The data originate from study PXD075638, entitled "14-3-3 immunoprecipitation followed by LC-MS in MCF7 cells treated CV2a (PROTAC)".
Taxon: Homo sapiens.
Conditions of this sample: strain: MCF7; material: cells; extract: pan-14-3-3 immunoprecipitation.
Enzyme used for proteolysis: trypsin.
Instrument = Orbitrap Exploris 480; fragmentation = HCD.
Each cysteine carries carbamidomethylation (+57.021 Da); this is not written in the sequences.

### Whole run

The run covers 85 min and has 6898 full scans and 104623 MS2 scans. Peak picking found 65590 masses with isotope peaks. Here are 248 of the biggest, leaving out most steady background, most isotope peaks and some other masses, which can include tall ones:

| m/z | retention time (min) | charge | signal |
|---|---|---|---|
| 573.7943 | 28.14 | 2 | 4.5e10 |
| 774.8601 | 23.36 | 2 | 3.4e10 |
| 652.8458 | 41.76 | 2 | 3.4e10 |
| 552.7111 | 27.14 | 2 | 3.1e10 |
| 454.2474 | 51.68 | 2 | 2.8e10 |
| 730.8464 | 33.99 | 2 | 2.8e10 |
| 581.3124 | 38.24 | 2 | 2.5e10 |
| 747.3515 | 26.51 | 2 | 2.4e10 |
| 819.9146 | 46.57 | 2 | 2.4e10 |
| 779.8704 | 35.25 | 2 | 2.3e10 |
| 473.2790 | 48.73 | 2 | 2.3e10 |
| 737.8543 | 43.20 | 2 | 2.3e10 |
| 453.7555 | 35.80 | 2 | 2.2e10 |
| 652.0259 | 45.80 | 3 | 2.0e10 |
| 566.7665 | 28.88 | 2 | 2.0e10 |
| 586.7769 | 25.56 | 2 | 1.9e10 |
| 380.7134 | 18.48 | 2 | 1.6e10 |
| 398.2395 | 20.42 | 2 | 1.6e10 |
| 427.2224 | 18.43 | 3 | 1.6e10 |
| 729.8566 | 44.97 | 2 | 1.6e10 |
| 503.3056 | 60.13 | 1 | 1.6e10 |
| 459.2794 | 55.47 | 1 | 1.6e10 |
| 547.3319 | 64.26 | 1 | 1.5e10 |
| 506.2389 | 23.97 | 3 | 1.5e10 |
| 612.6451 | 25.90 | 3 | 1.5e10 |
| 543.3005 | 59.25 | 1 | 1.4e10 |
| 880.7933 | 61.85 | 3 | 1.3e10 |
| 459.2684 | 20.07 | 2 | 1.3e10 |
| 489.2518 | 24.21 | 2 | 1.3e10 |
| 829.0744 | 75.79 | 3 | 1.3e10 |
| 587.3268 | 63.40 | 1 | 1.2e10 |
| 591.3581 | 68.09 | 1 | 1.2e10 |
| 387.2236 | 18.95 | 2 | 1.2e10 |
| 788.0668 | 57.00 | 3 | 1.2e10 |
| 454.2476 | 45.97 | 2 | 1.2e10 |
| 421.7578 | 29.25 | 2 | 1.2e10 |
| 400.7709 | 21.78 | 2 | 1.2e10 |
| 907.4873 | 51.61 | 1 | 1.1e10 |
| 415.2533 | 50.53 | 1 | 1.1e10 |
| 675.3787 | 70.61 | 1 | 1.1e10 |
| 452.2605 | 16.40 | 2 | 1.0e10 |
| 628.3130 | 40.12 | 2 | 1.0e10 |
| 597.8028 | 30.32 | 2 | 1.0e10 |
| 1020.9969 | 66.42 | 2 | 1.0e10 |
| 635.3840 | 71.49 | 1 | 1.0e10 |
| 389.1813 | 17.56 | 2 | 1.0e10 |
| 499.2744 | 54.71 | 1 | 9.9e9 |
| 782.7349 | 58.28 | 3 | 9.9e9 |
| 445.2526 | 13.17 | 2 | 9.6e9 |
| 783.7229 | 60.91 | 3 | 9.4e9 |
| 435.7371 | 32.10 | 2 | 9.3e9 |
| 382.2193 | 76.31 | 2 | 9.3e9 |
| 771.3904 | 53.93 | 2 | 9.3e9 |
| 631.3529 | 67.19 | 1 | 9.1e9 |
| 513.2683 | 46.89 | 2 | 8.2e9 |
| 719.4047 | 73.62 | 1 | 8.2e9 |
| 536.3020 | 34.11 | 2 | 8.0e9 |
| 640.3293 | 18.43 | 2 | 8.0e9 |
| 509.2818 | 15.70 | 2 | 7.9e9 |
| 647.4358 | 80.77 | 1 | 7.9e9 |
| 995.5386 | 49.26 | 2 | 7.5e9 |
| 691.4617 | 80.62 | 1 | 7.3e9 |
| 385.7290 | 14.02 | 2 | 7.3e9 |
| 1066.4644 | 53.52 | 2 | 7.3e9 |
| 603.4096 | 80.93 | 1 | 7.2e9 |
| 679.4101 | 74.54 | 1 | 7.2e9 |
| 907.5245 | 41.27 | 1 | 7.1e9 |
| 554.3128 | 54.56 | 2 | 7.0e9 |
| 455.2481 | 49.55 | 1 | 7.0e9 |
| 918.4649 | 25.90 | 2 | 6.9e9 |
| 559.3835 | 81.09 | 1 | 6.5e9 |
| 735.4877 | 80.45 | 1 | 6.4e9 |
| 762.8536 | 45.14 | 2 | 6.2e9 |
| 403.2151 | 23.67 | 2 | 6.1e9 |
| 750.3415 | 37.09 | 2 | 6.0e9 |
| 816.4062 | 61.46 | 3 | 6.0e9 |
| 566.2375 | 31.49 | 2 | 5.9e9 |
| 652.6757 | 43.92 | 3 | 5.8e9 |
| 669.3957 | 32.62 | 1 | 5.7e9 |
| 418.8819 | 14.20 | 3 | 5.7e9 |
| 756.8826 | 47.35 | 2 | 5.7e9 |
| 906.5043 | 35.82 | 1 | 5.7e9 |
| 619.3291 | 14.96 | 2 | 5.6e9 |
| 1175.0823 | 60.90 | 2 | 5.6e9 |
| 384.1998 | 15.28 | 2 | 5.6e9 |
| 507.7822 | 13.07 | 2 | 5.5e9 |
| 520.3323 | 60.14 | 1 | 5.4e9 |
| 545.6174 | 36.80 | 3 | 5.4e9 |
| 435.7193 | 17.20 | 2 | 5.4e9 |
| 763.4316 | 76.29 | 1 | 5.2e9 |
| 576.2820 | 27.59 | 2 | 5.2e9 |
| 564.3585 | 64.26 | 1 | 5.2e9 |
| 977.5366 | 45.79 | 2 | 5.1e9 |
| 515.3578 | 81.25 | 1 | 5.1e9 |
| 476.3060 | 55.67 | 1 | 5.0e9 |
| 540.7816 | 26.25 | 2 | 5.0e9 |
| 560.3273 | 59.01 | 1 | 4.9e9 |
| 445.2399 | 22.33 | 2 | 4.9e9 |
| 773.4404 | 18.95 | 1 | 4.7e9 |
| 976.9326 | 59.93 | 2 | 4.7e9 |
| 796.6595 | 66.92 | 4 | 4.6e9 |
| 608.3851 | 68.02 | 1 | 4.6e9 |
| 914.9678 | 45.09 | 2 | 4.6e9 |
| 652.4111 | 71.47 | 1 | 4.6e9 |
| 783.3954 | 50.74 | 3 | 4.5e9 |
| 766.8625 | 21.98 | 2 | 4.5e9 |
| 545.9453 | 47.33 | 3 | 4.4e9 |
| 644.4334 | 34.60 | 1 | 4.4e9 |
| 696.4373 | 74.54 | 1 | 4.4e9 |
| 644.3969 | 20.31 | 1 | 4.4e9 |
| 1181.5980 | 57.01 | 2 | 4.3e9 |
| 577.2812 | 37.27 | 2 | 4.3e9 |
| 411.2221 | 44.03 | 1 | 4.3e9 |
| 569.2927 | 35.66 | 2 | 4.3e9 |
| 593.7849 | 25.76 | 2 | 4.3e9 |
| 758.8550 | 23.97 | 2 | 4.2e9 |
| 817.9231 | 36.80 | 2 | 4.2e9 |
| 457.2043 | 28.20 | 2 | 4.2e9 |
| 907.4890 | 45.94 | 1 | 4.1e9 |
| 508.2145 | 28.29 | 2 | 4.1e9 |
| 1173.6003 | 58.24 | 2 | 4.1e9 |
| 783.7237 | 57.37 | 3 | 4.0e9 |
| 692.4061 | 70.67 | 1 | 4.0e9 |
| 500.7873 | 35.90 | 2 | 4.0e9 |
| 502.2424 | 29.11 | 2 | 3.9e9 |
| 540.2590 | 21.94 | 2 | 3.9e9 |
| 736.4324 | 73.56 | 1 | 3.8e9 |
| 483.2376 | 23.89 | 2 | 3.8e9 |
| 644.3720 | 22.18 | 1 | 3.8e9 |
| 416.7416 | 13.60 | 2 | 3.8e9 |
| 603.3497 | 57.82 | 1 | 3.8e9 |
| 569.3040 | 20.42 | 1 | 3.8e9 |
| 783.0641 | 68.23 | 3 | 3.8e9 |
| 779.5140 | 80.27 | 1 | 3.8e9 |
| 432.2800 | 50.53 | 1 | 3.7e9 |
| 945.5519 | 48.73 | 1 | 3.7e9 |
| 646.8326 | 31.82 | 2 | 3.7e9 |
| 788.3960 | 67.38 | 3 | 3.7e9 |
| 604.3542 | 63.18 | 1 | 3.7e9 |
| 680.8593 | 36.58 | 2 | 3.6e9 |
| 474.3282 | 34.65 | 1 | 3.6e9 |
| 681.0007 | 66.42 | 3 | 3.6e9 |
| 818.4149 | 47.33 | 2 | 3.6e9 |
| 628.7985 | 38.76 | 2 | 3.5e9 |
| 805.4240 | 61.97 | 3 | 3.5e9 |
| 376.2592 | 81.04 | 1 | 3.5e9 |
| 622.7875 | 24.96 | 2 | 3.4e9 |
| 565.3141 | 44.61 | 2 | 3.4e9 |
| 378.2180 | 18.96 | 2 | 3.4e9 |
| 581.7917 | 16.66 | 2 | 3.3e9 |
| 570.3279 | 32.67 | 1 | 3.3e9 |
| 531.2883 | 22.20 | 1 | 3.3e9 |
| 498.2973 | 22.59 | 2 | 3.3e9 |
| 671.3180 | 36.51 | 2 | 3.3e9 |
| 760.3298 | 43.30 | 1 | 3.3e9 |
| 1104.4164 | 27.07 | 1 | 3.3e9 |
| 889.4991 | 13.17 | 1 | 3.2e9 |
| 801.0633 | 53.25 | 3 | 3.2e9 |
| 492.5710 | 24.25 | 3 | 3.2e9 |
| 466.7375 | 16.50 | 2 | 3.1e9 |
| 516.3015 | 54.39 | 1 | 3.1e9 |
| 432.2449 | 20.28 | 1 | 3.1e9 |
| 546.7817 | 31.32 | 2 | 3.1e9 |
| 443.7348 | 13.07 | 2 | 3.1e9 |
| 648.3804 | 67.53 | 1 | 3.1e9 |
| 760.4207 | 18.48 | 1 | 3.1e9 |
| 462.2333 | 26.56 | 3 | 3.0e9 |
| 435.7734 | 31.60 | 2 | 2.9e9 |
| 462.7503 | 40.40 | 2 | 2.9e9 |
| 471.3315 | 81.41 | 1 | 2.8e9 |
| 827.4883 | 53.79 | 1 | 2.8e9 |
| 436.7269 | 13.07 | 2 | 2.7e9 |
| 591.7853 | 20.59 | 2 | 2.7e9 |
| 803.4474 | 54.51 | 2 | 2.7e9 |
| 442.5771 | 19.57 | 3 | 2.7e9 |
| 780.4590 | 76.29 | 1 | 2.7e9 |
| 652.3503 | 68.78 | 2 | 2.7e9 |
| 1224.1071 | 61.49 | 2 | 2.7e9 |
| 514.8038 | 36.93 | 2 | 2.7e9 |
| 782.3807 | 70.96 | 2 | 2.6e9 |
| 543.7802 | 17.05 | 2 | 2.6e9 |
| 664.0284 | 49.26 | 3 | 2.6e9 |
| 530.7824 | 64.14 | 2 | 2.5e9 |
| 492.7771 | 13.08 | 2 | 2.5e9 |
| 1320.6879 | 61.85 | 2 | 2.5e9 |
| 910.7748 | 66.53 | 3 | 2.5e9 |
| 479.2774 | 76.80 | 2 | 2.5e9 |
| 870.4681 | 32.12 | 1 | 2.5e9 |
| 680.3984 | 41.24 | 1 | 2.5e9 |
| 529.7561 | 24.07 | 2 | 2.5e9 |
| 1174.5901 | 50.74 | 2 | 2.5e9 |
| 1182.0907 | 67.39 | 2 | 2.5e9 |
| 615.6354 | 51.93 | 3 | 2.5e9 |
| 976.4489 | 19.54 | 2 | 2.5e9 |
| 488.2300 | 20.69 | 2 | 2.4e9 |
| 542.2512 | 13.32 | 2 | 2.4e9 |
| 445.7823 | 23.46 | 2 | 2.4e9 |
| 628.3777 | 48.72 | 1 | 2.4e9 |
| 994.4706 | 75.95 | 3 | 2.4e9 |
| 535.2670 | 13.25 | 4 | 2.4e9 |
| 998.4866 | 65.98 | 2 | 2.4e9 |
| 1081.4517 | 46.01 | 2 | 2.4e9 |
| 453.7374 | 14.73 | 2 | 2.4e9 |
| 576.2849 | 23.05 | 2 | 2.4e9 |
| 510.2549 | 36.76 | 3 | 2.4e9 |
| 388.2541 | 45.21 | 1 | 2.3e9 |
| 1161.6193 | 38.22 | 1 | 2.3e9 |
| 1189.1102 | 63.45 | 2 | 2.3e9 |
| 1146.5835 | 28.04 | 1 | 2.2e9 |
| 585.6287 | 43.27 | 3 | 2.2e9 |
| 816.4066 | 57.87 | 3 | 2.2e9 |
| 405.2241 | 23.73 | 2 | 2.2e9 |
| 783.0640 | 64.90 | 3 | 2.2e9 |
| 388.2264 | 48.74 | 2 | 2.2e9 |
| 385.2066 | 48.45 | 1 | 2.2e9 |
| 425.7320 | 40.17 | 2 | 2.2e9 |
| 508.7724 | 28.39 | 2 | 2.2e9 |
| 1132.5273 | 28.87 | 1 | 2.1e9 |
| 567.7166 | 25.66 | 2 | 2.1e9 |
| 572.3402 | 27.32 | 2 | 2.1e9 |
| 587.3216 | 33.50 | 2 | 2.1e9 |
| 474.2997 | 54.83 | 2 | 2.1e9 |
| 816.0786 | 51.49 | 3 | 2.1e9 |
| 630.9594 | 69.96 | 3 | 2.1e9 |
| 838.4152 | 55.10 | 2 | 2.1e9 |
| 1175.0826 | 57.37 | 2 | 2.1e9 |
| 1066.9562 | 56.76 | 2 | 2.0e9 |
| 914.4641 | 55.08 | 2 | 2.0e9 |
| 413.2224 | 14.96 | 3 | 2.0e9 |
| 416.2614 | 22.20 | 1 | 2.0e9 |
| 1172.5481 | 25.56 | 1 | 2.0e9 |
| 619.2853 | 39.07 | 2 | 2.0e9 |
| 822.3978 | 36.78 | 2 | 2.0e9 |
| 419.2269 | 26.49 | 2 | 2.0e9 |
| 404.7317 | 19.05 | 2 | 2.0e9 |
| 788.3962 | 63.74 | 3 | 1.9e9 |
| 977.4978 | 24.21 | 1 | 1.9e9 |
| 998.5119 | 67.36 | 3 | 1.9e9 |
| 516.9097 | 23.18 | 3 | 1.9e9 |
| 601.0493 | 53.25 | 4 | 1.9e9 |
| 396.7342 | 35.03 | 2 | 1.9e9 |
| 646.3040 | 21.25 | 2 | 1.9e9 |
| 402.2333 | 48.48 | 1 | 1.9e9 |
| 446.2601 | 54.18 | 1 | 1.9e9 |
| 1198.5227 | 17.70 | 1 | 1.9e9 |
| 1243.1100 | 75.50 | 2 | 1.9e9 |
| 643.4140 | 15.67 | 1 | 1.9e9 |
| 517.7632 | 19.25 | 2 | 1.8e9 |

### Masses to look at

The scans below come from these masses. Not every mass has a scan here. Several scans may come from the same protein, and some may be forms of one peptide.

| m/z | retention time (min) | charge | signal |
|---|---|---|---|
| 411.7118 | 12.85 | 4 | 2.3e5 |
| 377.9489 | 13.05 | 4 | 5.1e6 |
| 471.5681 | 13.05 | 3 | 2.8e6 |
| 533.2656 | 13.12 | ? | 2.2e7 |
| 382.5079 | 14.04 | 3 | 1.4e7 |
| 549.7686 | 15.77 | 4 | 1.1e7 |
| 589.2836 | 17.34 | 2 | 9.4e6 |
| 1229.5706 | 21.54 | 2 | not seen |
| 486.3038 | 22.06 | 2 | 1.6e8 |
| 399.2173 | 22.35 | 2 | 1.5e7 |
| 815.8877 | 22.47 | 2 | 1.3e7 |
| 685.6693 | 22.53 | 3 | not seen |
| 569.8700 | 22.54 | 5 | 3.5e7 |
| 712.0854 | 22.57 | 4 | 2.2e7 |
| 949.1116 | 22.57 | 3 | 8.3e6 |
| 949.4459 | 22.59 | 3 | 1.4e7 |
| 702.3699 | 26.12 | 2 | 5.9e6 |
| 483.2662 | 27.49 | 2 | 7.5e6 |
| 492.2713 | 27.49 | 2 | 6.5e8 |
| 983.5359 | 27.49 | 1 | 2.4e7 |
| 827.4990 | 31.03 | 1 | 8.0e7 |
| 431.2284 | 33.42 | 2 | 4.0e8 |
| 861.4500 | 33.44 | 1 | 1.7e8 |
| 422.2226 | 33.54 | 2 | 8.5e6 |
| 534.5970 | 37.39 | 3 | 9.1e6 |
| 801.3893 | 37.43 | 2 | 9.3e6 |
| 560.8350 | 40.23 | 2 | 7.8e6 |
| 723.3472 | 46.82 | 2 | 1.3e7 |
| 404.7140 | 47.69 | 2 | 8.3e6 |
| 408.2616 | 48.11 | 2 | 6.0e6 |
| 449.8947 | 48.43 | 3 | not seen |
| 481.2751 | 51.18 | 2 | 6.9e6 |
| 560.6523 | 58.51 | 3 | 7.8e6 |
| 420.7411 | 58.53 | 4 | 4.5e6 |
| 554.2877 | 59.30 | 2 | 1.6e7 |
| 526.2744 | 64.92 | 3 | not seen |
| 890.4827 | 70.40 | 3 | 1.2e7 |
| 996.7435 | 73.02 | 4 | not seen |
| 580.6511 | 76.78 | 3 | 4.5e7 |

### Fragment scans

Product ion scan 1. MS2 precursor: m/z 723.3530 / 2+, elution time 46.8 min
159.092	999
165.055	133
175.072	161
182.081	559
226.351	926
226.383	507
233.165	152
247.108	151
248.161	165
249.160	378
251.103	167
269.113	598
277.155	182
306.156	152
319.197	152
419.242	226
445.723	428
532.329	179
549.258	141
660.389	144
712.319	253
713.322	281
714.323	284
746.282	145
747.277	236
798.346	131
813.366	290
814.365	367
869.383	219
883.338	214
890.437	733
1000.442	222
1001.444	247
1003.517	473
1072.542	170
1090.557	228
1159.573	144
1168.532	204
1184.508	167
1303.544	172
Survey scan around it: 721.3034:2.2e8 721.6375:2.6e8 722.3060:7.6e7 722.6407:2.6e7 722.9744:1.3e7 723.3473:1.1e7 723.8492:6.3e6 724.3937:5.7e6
Candidates: {"PAHLLQDDISSSY": "near certain"}
From: Stearoyl-CoA desaturase (SCD, O00767)
Assigned peaks: 182.081 is y1, 251.103 is y2-H2O, 269.113 is y2, 306.156 is b3, 419.242 is b4, 445.723 is b8^2, 532.329 is b5, 660.389 is b6, 890.437 is b8, 1003.517 is b9, 1072.542 is b10-H2O, 1090.557 is b10, 1159.573 is b11-H2O

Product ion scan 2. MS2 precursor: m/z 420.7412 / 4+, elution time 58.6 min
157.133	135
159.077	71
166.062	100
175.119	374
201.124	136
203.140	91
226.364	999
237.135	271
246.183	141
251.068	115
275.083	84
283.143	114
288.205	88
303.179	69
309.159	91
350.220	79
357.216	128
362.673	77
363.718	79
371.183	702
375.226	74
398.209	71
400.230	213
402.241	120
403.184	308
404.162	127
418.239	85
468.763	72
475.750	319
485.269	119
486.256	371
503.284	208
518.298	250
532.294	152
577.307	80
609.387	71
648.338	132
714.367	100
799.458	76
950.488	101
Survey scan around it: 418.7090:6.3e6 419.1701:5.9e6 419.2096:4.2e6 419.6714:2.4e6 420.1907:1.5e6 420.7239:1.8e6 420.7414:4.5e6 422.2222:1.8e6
Candidates: {"VHIDKLEDILQEVK as its M+1 isotope": "near certain"}
From: Isoform 3 of Kinesin-like protein KIF1B (KIF1B, O60333-3)
Assigned peaks: 237.135 is b2, 246.183 is y2, 350.220 is b3, 357.216 is y3-H2O, 375.226 is y3, 418.239 is b7^2, 475.750 is b8^2, 485.269 is y4-H2O, 486.256 is y4-NH3, 503.284 is y4, 532.294 is b9^2, 950.488 is b8

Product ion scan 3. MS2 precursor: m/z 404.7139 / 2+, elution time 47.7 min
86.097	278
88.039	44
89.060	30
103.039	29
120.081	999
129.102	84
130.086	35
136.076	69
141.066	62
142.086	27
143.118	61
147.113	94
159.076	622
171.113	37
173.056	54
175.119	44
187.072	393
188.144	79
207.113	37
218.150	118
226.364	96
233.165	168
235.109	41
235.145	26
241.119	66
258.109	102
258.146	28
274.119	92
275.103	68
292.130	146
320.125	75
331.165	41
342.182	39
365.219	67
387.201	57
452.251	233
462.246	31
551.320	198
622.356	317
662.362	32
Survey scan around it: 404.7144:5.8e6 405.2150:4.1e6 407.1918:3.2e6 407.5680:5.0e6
Candidates: {"DAAVSFAK": "near certain"}
From: ADP/ATP translocase 2 (SLC25A5, P05141)
Assigned peaks: 88.039 is a1, 120.081 is immonium F, 129.102 is y1-H2O, 130.086 is y1-NH3, 143.118 is internal-AV-CO, 147.113 is y1, 159.076 is a2, 171.113 is internal-AV, 187.072 is b2, 207.113 is internal-SF-CO, 218.150 is y2, 235.109 is internal-SF, 258.109 is b3, 258.146 is internal-AVS, 365.219 is y3, 452.251 is y4, 551.320 is y5, 622.356 is y6

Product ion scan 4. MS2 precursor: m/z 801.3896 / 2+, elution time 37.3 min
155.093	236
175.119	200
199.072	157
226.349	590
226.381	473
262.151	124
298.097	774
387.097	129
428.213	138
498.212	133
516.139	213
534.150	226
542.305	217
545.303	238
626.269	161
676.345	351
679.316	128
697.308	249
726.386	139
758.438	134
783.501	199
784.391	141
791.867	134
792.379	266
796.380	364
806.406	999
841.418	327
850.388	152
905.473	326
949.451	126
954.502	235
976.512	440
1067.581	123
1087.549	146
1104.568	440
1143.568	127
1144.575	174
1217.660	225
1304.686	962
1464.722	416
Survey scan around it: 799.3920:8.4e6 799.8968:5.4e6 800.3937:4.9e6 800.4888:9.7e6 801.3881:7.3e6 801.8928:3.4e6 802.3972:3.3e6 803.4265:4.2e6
Candidates: {"HCSLQAVPEEIYR": "near certain"}
From: Protein scribble homolog (SCRIB, Q14160)
Assigned peaks: 175.119 is y1, 298.097 is b2, 498.212 is b4, 626.269 is b5, 697.308 is b6, 792.379 is precursor-H2O^2, 796.380 is b7, 806.406 is y6, 905.473 is y7, 976.512 is y8, 1087.549 is y9-NH3, 1104.568 is y9, 1217.660 is y10, 1304.686 is y11, 1464.722 is y12

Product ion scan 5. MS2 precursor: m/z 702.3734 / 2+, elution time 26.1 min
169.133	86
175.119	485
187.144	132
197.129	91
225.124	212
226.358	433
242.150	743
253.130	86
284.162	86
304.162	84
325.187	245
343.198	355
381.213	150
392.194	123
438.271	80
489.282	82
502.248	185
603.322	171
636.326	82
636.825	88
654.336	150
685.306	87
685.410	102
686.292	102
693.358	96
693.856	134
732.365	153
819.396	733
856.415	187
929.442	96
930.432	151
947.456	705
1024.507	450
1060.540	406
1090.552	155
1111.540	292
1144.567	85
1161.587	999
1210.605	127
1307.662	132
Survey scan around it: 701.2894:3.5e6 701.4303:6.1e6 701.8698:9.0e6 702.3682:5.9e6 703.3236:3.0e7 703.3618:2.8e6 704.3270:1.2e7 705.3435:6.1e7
Candidates: unassigned

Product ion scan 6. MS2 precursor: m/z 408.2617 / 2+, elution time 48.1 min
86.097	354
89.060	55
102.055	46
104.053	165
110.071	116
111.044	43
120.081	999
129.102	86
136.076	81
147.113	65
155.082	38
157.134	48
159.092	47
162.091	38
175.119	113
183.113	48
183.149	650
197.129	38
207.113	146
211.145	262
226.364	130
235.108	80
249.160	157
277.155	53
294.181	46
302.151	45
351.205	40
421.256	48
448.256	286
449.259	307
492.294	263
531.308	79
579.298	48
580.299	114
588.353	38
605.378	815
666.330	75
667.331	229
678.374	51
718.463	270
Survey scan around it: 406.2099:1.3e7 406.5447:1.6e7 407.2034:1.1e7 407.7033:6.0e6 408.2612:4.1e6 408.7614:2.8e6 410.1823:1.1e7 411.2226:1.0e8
Candidates: {"PIIAFVR": "near certain"}
From: Sodium bicarbonate cotransporter 3 (SLC4A7, Q9Y6M7)
Assigned peaks: 86.097 is immonium L/I, 120.081 is immonium F, 175.119 is y1, 183.149 is a2, 211.145 is b2, 421.256 is y3, 492.294 is y4, 588.353 is y5-NH3, 605.378 is y5, 718.463 is y6

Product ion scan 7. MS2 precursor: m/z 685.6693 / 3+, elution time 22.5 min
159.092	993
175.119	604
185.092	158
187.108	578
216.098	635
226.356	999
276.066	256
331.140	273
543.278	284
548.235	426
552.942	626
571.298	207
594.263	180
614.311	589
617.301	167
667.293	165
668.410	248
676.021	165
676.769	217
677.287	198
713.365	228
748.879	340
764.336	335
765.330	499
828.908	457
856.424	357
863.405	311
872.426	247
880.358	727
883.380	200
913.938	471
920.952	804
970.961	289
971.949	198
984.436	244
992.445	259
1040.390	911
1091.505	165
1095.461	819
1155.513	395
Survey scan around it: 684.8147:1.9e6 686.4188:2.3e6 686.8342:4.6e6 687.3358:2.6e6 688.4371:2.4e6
Candidates: {"DVPSPFNHRPGSHLDSHR": "toss-up"}
From: Drebrin (DBN1, Q16643), if the peptide is right
Assigned peaks: 175.119 is y1, 187.108 is a2, 828.908 is b15^2, 863.405 is b16-H2O^2, 872.426 is b16^2, 920.952 is y16^2

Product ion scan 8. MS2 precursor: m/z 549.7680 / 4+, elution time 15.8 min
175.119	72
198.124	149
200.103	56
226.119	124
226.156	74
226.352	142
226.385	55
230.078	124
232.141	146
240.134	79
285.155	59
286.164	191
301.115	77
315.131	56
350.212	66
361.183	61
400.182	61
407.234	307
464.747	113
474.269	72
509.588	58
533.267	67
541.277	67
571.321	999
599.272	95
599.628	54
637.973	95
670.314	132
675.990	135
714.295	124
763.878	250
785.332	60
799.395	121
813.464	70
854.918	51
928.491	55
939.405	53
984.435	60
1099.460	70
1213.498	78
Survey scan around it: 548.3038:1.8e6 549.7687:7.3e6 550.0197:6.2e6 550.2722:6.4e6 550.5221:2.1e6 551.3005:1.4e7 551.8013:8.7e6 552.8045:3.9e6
Candidates: unassigned

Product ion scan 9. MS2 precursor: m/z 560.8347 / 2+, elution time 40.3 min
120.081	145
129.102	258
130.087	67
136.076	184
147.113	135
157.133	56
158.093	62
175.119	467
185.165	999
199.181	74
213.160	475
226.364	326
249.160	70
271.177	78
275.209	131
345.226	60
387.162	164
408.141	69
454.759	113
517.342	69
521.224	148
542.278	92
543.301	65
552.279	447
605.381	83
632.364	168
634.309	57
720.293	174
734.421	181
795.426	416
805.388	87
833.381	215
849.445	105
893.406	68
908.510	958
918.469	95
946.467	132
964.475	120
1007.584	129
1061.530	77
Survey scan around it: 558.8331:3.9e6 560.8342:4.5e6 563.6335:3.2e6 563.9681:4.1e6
Candidates: {"LVLYDEIKK": "likely", "LVLYDELKK": "long shot"}
The I/L forms fit the peaks equally well.
From: ADP/ATP translocase 2 (SLC25A5, P05141) (or a close relative)
Assigned peaks (best match): 129.102 is y1-H2O, 130.087 is y1-NH3, 136.076 is immonium Y, 147.113 is y1, 185.165 is a2, 213.160 is b2, 275.209 is y2, 408.141 is internal-YDE, 454.759 is y7^2, 517.342 is y4, 521.224 is internal-LYDE, 632.364 is y5, 795.426 is y6, 908.510 is y7, 1007.584 is y8

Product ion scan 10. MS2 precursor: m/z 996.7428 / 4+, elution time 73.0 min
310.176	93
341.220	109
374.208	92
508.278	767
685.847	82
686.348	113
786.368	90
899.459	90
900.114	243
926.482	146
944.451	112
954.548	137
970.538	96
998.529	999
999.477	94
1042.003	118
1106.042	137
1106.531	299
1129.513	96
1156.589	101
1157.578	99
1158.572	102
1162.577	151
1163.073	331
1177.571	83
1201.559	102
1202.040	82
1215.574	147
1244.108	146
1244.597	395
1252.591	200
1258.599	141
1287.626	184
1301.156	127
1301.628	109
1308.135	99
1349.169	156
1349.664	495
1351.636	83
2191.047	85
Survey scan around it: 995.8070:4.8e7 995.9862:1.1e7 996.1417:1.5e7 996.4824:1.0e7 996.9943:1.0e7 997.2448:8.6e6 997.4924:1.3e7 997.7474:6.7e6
Candidates: {"VLQN(+0.98)GGDKLETMPLYLEDDIRPDIKDDIYDPTYK": "toss-up"}
From: Stearoyl-CoA desaturase (SCD, O00767), if the peptide is right
Assigned peaks: 310.176 is y2, 341.220 is b3, 374.208 is internal-PLY, 508.278 is y4, 685.847 is y11^2, 686.348 is y11^2+i, 786.368 is y6, 899.459 is y7, 926.482 is b9, 1106.042 is y18^2, 1129.513 is y9, 1156.589 is b11, 1162.577 is y19^2, 1163.073 is y19^2+i, 1244.108 is y20^2, 1287.626 is b12, 1349.169 is y22^2

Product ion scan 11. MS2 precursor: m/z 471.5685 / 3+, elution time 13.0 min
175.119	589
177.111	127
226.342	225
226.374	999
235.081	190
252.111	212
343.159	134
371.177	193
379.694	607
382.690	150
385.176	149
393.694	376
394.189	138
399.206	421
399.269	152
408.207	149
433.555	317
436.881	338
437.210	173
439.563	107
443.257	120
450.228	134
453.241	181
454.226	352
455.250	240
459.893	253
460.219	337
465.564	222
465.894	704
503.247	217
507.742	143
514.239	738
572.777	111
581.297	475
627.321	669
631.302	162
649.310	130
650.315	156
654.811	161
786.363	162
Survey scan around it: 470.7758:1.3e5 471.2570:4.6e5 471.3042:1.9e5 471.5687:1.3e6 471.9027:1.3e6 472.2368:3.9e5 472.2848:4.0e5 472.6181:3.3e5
Candidates: {"NHRPGSHLDSHR": "near certain"}
From: Drebrin (DBN1, Q16643)
Assigned peaks: 175.119 is y1, 235.081 is b2-NH3, 252.111 is b2, 382.690 is y6^2, 385.176 is b7-NH3^2, 393.694 is b7^2, 399.206 is y3, 408.207 is b3, 450.228 is b8^2, 465.564 is precursor-H2O^3, 465.894 is precursor-NH3^3, 503.247 is y9^2, 507.742 is b9^2, 514.239 is y4, 572.777 is y10-NH3^2, 581.297 is y10^2, 627.321 is y5, 631.302 is b6-H2O, 649.310 is b6, 786.363 is b7

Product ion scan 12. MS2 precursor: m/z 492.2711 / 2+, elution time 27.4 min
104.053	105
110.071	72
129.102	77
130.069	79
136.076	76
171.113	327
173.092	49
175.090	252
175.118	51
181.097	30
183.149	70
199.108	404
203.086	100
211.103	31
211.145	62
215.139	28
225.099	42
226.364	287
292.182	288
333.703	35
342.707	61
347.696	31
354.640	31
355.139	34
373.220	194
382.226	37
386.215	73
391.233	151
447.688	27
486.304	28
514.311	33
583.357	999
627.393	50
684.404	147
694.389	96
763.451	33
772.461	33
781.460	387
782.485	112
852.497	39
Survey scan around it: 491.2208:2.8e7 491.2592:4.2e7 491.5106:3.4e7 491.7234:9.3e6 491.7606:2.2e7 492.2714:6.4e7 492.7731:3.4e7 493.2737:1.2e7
Candidates: {"MAPTPIPTR": "near certain"}
From: Drebrin (DBN1, Q16643)
Assigned peaks: 104.053 is immonium M, 171.113 is internal-PT-CO, 175.090 is a2, 175.118 is y1, 181.097 is internal-PT-H2O, 183.149 is internal-PI-CO, 199.108 is internal-PT, 203.086 is b2, 211.145 is internal-PI, 292.182 is y5^2, 333.703 is y6-H2O^2, 342.707 is y6^2, 373.220 is y3, 382.226 is y7-H2O^2, 391.233 is y7^2, 486.304 is y4, 583.357 is y5, 684.404 is y6, 763.451 is y7-H2O, 781.460 is y7, 852.497 is y8

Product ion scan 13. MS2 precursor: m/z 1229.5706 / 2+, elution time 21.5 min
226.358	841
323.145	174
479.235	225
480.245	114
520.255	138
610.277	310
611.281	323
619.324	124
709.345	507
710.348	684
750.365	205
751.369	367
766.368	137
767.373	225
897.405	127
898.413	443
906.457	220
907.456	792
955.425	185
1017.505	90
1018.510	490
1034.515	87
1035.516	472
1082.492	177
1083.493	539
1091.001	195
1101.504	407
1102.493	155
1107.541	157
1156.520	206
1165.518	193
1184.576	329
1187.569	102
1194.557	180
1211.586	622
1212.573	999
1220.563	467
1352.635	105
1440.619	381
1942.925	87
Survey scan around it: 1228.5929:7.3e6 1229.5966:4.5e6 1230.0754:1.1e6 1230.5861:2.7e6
Candidates: {"LKEQSIFGDHRDEEEETHMK": "toss-up"}
From: Drebrin (DBN1, Q16643), if the peptide is right
Assigned peaks: 898.413 is b15-H2O^2, 1018.510 is b9, 1082.492 is b18-NH3^2, 1091.001 is b18^2, 1156.520 is b19^2, 1220.563 is precursor-H2O^2, 1440.619 is y11

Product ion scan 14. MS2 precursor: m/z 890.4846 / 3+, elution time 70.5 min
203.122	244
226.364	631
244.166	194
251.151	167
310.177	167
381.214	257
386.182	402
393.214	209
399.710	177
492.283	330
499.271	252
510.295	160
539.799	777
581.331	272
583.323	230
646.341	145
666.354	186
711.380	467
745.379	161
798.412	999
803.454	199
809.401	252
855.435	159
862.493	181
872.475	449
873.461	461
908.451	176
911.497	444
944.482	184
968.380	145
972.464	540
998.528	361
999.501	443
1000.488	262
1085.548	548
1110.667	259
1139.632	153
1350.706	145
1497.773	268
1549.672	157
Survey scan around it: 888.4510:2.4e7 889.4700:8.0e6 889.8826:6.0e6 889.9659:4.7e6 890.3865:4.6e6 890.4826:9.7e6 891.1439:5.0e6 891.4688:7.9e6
Candidates: unknown

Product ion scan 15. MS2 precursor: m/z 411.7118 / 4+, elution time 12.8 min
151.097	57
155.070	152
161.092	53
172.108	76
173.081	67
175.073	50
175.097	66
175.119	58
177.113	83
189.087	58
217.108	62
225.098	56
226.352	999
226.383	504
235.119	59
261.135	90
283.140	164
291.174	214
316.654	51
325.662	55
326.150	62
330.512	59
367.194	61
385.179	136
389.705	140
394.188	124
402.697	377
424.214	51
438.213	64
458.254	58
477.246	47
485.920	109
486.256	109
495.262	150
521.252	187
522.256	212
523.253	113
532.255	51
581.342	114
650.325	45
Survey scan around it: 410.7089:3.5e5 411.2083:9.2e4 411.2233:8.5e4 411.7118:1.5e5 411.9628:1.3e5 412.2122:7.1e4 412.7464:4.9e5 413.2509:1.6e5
Candidates: {"STHSNKPSSHPHSLK": "very likely"}
From: Protein Shroom3 (SHROOM3, Q8TF72)
Assigned peaks: 161.092 is a2, 189.087 is b2, 291.174 is y5^2, 326.150 is b3, 330.512 is y9^3, 485.920 is y13^3, 486.256 is y9-H2O^2, 495.262 is y9^2, 523.253 is b10-H2O^2, 532.255 is b10^2, 581.342 is y5

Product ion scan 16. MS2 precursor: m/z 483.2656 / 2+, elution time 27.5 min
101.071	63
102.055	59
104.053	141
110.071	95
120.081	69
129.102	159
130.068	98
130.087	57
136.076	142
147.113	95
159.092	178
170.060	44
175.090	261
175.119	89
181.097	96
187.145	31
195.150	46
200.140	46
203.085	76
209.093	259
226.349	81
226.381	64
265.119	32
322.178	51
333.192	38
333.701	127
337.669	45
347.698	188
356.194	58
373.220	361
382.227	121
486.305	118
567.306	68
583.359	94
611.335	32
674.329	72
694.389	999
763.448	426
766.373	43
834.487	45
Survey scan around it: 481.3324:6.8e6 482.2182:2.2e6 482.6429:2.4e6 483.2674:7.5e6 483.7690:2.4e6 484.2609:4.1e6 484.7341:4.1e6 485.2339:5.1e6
Relative to scan 12, this peptide measures about 18.01 Da lighter. The peaks in common include that scan's b2, y1, y3, y4 and y5. Moved by the same mass, divided by the ion's charge: scan 12's y6^2 to 333.701, y7 to 763.448, y7^2 to 382.227, y8 to 834.487.
Candidates: {"MAPT(-18.01)PIPTR": "very likely"}
From: Drebrin (DBN1, Q16643)
Assigned peaks: 104.053 is immonium M, 175.090 is a2, 175.119 is y1, 203.085 is b2, 333.701 is y6^2, 356.194 is y3-NH3, 373.220 is y3, 382.227 is y7^2, 486.305 is y4, 583.359 is y5, 763.448 is y7, 834.487 is y8

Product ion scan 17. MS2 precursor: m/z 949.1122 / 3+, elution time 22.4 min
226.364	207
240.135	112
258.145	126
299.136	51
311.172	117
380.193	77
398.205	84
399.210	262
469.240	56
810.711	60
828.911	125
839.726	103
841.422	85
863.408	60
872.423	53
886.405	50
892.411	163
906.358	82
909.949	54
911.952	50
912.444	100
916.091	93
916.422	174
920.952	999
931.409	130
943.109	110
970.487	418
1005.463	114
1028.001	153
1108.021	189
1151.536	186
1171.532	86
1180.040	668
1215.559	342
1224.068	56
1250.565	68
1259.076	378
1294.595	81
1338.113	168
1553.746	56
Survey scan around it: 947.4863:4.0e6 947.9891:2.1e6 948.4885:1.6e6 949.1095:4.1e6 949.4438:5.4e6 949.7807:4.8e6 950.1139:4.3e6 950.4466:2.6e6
Candidates: {"VASASAGSCDVPSPFNHRPGSHLDSHR": "near certain"}
From: Drebrin (DBN1, Q16643)
Assigned peaks: 240.135 is b3-H2O, 258.145 is b3, 311.172 is b4-H2O, 398.205 is b5-H2O, 399.210 is y3, 469.240 is b6-H2O, 828.911 is y14^2, 872.423 is y15^2, 892.411 is y25^3, 906.358 is b10, 911.952 is y16-H2O^2, 912.444 is y16-NH3^2, 916.091 is y26^3, 916.422 is y26^3+i, 920.952 is y16^2, 943.109 is precursor-H2O^3, 970.487 is y17^2, 1028.001 is y18^2, 1108.021 is y19^2, 1151.536 is y20^2, 1171.532 is y21-NH3^2, 1180.040 is y21^2, 1215.559 is y22^2, 1224.068 is b24^2, 1250.565 is y23-NH3^2, 1259.076 is y23^2, 1294.595 is y24^2, 1338.113 is y25^2

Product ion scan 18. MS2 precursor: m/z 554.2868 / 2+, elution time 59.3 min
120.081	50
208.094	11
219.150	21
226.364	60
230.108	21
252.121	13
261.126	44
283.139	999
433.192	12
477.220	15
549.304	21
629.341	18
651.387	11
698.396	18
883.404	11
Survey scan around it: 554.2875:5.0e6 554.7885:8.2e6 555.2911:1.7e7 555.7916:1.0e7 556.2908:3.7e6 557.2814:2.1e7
Candidates: {"FSIMPAWQK": "toss-up"}
From: Capping protein-inhibiting regulator of actin dynamics (CRACD, Q6ZU35), if the peptide is right
Assigned peaks: 120.081 is immonium F, 629.341 is y5

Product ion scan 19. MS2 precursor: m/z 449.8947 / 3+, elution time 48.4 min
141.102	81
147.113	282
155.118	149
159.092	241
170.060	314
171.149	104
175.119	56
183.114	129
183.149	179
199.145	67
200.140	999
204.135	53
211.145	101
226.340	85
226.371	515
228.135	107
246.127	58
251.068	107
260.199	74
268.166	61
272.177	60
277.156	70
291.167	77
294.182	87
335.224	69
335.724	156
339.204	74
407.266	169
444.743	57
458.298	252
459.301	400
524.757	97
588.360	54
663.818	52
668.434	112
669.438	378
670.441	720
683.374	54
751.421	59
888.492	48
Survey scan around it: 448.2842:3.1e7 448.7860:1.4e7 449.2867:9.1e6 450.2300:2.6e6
Candidates: {"WICHCFLALK": "very likely"}
From: Numb-like protein (NUMBL, Q9Y6R0)
Assigned peaks: 147.113 is y1, 159.092 is immonium W, 260.199 is y2, 272.177 is a2, 444.743 is y7^2, 524.757 is y8^2, 751.421 is y6, 888.492 is y7

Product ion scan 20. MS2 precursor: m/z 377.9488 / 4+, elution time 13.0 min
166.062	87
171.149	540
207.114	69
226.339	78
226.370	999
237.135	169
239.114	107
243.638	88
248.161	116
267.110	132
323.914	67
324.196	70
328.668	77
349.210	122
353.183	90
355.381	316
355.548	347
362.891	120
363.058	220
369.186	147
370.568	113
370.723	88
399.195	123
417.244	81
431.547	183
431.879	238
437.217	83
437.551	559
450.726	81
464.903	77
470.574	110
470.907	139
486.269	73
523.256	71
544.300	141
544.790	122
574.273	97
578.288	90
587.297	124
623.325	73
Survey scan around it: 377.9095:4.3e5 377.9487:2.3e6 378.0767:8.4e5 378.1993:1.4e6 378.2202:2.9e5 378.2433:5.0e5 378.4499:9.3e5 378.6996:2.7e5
Candidates: {"VVHEGLHNHHTTK": "near certain"}
Assigned peaks: 171.149 is a2, 243.638 is y4^2, 248.161 is y2, 349.210 is y3, 353.183 is y12^4, 369.186 is y6^2, 437.217 is internal-HEGL, 437.551 is y11^3, 470.574 is y12^3, 470.907 is y12^3+i, 486.269 is y4, 578.288 is y10-H2O^2, 587.297 is y10^2, 623.325 is y5

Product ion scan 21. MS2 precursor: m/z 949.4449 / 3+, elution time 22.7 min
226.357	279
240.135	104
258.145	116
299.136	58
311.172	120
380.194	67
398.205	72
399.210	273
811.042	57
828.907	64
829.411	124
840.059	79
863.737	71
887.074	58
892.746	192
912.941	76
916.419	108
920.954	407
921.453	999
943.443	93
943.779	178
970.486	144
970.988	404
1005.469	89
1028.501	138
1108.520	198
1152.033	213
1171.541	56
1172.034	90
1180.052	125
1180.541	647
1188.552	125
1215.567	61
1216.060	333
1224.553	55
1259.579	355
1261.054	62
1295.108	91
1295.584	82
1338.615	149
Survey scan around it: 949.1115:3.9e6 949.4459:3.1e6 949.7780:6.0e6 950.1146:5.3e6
Relative to scan 17, the neutral mass is about 1.00 Da heavier. The peaks in common include scan 17's b3 and y3. Moved by the same mass, divided by the ion's charge: scan 17's b24^2 to 1224.553, y14^2 to 829.411, y16^2 to 921.453, y17^2 to 970.988, y18^2 to 1028.501.
Candidates: {"VASASAGSCDVPSPFN(+0.98)HRPGSHLDSHR": "very likely"}
From: Drebrin (DBN1, Q16643)
Assigned peaks: 240.135 is b3-H2O, 258.145 is b3, 311.172 is b4-H2O, 398.205 is b5-H2O, 399.210 is y3, 829.411 is y14^2, 863.737 is y24^3, 892.746 is y25^3, 912.941 is y16-NH3^2, 916.419 is y26^3, 921.453 is y16^2, 943.443 is precursor-H2O^3, 943.779 is precursor-NH3^3, 970.988 is y17^2, 1028.501 is y18^2, 1108.520 is y19^2, 1152.033 is y20^2, 1171.541 is y21-H2O^2, 1172.034 is y21-NH3^2, 1180.541 is y21^2, 1215.567 is b24-H2O^2, 1216.060 is y22^2, 1224.553 is b24^2, 1259.579 is y23^2, 1295.108 is y24^2, 1338.615 is y25^2

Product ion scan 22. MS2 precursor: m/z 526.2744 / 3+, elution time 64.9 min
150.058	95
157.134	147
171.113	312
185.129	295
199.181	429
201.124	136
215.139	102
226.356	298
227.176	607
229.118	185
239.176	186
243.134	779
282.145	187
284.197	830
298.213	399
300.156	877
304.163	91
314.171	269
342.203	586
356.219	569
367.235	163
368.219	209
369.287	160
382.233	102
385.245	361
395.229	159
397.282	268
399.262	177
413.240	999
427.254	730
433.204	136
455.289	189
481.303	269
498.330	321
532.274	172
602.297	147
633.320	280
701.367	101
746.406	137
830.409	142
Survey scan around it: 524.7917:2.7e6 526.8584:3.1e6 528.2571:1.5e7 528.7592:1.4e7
Candidates: {"KVAGMDVELTVEER as its M+1 isotope": "very likely"}
From: 14-3-3 protein epsilon (YWHAE, P62258)
Assigned peaks: 304.163 is y2, 433.204 is y3, 532.274 is y4, 602.297 is b6, 633.320 is y5, 701.367 is b7, 746.406 is y6, 830.409 is b8

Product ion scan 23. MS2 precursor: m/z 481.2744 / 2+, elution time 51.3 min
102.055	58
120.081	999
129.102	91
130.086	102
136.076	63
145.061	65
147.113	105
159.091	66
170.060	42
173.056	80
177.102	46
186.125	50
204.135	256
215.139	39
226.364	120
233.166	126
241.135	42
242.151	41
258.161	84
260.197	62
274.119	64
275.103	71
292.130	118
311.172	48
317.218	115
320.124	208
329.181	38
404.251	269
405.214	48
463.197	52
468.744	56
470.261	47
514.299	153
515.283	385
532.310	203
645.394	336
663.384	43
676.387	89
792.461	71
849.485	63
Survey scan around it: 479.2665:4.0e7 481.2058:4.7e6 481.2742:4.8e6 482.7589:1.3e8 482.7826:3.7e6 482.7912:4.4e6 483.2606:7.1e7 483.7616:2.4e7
Candidates: {"WVTISDLK": "very likely"}
From: Isoform 3 of Kinesin-like protein KIF1B (KIF1B, O60333-3)
Assigned peaks: 129.102 is y1-H2O, 130.086 is y1-NH3, 147.113 is y1, 159.091 is immonium W, 258.161 is a2, 260.197 is y2, 676.387 is y6

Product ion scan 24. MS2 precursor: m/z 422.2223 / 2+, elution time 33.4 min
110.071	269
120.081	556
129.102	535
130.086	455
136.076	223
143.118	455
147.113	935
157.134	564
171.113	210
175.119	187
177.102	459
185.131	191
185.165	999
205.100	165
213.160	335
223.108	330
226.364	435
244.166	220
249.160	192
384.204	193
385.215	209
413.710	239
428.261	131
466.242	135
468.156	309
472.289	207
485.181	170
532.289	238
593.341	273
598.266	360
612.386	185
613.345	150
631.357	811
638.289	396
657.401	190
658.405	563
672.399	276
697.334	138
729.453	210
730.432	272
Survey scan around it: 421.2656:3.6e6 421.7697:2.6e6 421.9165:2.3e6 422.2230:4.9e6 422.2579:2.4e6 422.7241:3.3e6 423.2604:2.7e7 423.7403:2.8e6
Candidates: {"GLGD(-18.01)CLVK": "very likely"}
From: ADP/ATP translocase 2 (SLC25A5, P05141) (or a close relative)
Assigned peaks: 129.102 is y1-H2O, 130.086 is y1-NH3, 143.118 is a2, 147.113 is y1, 171.113 is b2, 413.710 is precursor-NH3^2, 485.181 is b5, 598.266 is b6, 697.334 is b7

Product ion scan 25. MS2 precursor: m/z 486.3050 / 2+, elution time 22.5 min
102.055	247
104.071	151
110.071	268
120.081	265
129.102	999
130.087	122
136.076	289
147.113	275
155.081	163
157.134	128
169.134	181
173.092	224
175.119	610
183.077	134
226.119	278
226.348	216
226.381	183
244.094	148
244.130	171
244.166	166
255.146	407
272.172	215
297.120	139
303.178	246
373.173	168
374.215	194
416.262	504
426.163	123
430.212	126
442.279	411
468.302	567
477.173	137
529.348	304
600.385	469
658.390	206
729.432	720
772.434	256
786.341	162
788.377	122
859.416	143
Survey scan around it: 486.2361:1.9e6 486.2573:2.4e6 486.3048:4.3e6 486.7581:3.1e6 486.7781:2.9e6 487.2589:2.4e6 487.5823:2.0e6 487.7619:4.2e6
Candidates: unassigned

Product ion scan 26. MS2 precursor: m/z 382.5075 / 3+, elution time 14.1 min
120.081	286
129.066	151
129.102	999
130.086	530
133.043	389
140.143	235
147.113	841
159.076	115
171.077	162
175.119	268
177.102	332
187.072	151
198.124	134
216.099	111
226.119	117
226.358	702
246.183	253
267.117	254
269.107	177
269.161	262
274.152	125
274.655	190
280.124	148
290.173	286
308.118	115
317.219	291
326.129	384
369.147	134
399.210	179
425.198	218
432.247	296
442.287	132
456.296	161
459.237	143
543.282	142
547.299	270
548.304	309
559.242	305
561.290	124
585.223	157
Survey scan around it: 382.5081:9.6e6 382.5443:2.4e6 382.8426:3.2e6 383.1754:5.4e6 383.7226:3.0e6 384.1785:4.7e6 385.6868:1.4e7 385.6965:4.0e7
Candidates: {"GMHVCEDAVK": "near certain"}
From: Numb-like protein (NUMBL, Q9Y6R0)
Assigned peaks: 129.102 is y1-H2O, 130.086 is y1-NH3, 133.043 is immonium C(cam), 147.113 is y1, 246.183 is y2, 308.118 is b3-H2O, 317.219 is y3, 326.129 is b3, 425.198 is b4, 432.247 is y4, 543.282 is y5-H2O, 561.290 is y5, 585.223 is b5

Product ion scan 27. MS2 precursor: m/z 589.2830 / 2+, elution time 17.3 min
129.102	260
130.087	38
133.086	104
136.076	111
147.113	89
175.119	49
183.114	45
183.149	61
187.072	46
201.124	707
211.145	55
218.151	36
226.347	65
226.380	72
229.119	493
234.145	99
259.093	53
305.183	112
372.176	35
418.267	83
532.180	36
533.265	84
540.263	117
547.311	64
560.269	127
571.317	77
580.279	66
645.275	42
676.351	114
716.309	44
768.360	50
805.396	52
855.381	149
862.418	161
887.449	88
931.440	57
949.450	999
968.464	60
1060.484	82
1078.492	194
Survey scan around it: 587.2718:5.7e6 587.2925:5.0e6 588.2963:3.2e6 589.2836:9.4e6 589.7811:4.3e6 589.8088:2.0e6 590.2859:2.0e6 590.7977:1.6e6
Candidates: no peptide assigned

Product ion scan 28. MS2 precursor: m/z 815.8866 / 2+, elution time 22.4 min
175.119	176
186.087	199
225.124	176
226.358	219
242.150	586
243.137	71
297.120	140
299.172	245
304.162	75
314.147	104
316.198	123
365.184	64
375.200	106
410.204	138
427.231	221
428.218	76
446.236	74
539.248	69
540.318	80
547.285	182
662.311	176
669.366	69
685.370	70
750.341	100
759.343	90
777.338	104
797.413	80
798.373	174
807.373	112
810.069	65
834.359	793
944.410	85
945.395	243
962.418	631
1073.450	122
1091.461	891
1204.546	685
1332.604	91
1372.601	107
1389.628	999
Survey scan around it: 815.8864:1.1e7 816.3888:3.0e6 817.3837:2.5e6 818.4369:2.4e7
Candidates: {"LQGQLEQGDDTAAER": "near certain"}
From: ATP-binding cassette sub-family F member 1 (ABCF1, Q8NE71)
Assigned peaks: 175.119 is y1, 186.087 is internal-QG, 225.124 is b2-NH3, 242.150 is b2, 299.172 is b3, 304.162 is y2, 314.147 is internal-QGQ, 375.200 is y3, 410.204 is b4-NH3, 427.231 is b4, 446.236 is y4, 540.318 is b5, 547.285 is y5, 662.311 is y6, 750.341 is y14-H2O^2, 759.343 is y14^2, 777.338 is y7, 797.413 is b7, 807.373 is precursor-NH3^2, 834.359 is y8, 944.410 is y9-H2O, 945.395 is y9-NH3, 962.418 is y9, 1073.450 is y10-H2O, 1091.461 is y10, 1204.546 is y11, 1332.604 is y12, 1372.601 is y13-NH3, 1389.628 is y13

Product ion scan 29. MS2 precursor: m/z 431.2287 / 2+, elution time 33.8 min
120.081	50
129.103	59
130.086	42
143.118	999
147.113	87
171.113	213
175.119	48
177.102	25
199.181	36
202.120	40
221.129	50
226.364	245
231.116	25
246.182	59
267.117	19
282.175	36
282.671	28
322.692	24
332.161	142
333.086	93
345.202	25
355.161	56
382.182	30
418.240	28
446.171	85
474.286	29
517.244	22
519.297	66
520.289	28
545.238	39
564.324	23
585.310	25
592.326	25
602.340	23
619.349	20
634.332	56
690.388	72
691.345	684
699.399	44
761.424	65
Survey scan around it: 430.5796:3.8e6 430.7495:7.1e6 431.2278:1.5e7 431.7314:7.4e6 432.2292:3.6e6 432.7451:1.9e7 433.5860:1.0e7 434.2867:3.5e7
Candidates: {"GLGDCLVK": "near certain"}
From: ADP/ATP translocase 2 (SLC25A5, P05141) (or a close relative)
Assigned peaks: 129.103 is y1-H2O, 130.086 is y1-NH3, 143.118 is a2, 147.113 is y1, 171.113 is b2, 246.182 is y2, 333.086 is internal-GDC, 446.171 is internal-LGDC, 519.297 is y4, 691.345 is y6

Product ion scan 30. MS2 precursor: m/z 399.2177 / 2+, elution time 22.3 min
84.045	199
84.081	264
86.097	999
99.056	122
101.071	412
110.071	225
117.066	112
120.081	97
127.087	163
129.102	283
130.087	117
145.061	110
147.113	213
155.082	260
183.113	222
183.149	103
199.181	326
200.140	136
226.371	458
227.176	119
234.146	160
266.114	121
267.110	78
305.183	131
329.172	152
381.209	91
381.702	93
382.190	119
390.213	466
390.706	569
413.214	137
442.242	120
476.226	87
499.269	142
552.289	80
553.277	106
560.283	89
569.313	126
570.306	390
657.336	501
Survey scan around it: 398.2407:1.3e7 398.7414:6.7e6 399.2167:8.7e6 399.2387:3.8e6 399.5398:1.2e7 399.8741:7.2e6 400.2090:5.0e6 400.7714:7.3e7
Candidates: {"QVQHASK": "near certain"}
From: ADP/ATP translocase 2 (SLC25A5, P05141) (or a close relative)
Assigned peaks: 84.045 is immonium Q-NH3, 84.081 is immonium K-NH3, 101.071 is a1, 110.071 is immonium H, 129.102 is y1-H2O, 130.087 is y1-NH3, 147.113 is y1, 200.140 is a2, 234.146 is y2, 305.183 is y3, 390.213 is precursor-H2O^2, 390.706 is precursor-NH3^2, 442.242 is y4, 476.226 is b4-NH3, 552.289 is y5-H2O, 553.277 is y5-NH3, 570.306 is y5

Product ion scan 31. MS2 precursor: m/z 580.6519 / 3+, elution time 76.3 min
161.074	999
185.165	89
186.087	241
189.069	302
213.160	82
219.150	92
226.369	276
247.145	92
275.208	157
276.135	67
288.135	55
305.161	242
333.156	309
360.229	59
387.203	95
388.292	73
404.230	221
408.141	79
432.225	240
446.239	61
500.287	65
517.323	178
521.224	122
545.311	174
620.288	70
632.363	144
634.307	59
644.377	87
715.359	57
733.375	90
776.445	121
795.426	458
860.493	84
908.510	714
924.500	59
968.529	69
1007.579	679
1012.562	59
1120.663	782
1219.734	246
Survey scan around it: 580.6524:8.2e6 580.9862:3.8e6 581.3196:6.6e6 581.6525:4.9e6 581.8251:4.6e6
Candidates: {"GMGGAFVLVLYDEIKK": "toss-up", "GMGGAFVLVLYDELKK": "toss-up"}
The I/L forms fit the peaks equally well.
From: ADP/ATP translocase 2 (SLC25A5, P05141) (or a close relative)
Assigned peaks (best match): 161.074 is a2, 185.165 is internal-VL-CO, 186.087 is internal-GGA, 189.069 is b2, 213.160 is internal-VL, 219.150 is internal-FV-CO, 247.145 is internal-FV, 275.208 is y2, 276.135 is internal-GAF, 333.156 is internal-GGAF, 360.229 is internal-FVL, 388.292 is y3, 408.141 is internal-YDE, 521.224 is b6, 620.288 is b7, 632.363 is y5, 715.359 is b8-H2O, 733.375 is b8, 776.445 is y14^2, 795.426 is y6, 908.510 is y7, 1007.579 is y8, 1120.663 is y9, 1219.734 is y10

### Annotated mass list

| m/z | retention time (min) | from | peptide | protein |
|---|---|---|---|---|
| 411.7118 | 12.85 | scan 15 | STHSNKPSSHPHSLK | SHROOM3 |
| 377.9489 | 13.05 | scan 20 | VVHEGLHNHHTTK | - |
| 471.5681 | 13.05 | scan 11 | NHRPGSHLDSHR | DBN1 |
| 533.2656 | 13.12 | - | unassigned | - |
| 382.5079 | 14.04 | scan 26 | GMHVCEDAVK | NUMBL |
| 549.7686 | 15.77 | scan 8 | unassigned | - |
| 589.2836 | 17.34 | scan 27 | unassigned | - |
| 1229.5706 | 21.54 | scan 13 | LKEQSIFGDHRDEEEETHMK (uncertain) | DBN1, if the peptide is right |
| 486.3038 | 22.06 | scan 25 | unassigned | - |
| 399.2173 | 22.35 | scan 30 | QVQHASK | SLC25A5 (or a close relative) |
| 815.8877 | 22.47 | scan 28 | LQGQLEQGDDTAAER | ABCF1 |
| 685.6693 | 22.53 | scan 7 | DVPSPFNHRPGSHLDSHR (uncertain) | DBN1, if the peptide is right |
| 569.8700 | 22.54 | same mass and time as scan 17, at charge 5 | VASASAGSCDVPSPFNHRPGSHLDSHR | DBN1 |
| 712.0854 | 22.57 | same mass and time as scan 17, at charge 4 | VASASAGSCDVPSPFNHRPGSHLDSHR | DBN1 |
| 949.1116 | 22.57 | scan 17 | VASASAGSCDVPSPFNHRPGSHLDSHR | DBN1 |
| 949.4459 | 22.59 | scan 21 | VASASAGSCDVPSPFN(+0.98)HRPGSHLDSHR | DBN1 |
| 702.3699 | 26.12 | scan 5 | unassigned | - |
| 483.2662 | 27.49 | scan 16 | MAPT(-18.01)PIPTR | DBN1 |
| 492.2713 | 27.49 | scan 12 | MAPTPIPTR | DBN1 |
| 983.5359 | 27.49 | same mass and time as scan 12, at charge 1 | MAPTPIPTR | DBN1 |
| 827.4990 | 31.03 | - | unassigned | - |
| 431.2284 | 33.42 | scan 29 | GLGDCLVK | SLC25A5 (or a close relative) |
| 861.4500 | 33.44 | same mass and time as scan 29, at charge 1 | GLGDCLVK | SLC25A5 (or a close relative) |
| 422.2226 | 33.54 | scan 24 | GLGD(-18.01)CLVK | SLC25A5 (or a close relative) |
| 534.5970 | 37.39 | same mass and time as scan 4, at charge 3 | HCSLQAVPEEIYR | SCRIB |
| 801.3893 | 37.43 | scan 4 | HCSLQAVPEEIYR | SCRIB |
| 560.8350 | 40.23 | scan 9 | LVLYDEIKK (I or L uncertain) | SLC25A5 (or a close relative) |
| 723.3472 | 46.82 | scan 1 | PAHLLQDDISSSY | SCD |
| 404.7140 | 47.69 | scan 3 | DAAVSFAK | SLC25A5 |
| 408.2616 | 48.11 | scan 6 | PIIAFVR | SLC4A7 |
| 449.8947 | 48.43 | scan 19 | WICHCFLALK | NUMBL |
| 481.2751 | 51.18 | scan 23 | WVTISDLK | KIF1B |
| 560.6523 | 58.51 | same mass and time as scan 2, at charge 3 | VHIDKLEDILQEVK as its M+1 isotope | KIF1B |
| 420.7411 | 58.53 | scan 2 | VHIDKLEDILQEVK as its M+1 isotope | KIF1B |
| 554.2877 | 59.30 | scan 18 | FSIMPAWQK (uncertain) | CRACD, if the peptide is right |
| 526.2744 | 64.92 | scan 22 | KVAGMDVELTVEER as its M+1 isotope | YWHAE |
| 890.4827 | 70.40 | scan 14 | unassigned | - |
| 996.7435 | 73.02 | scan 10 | VLQN(+0.98)GGDKLETMPLYLEDDIRPDIKDDIYDPTYK (uncertain) | SCD, if the peptide is right |
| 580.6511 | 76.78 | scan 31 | GMGGAFVLVLYDEIKK (I or L uncertain) | SLC25A5 (or a close relative) |

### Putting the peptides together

- Scans 2 and 23: 2 peptides of Isoform 3 of Kinesin-like protein KIF1B (KIF1B, O60333-3). These scans cover residues 729-736 and 821-834 of its 1153 residues.
- Scans 3, 9, 24, 29, 30 and 31: 5 peptides of ADP/ATP translocase 2 (SLC25A5, P05141). These scans cover residues 3-10, 37-43, 156-163 and 281-296 of its 298 residues. 4 of the peptides could also come from a close relative.
- Scans 11, 12, 16, 17 and 21: 3 peptides of Drebrin (DBN1, Q16643). These scans cover residues 300-326 and 328-336 of its 649 residues. Scans 7 and 13 may belong here too.
- Scans 19 and 26: 2 peptides of Numb-like protein (NUMBL, Q9Y6R0). These scans cover residues 95-104 and 169-178 of its 609 residues.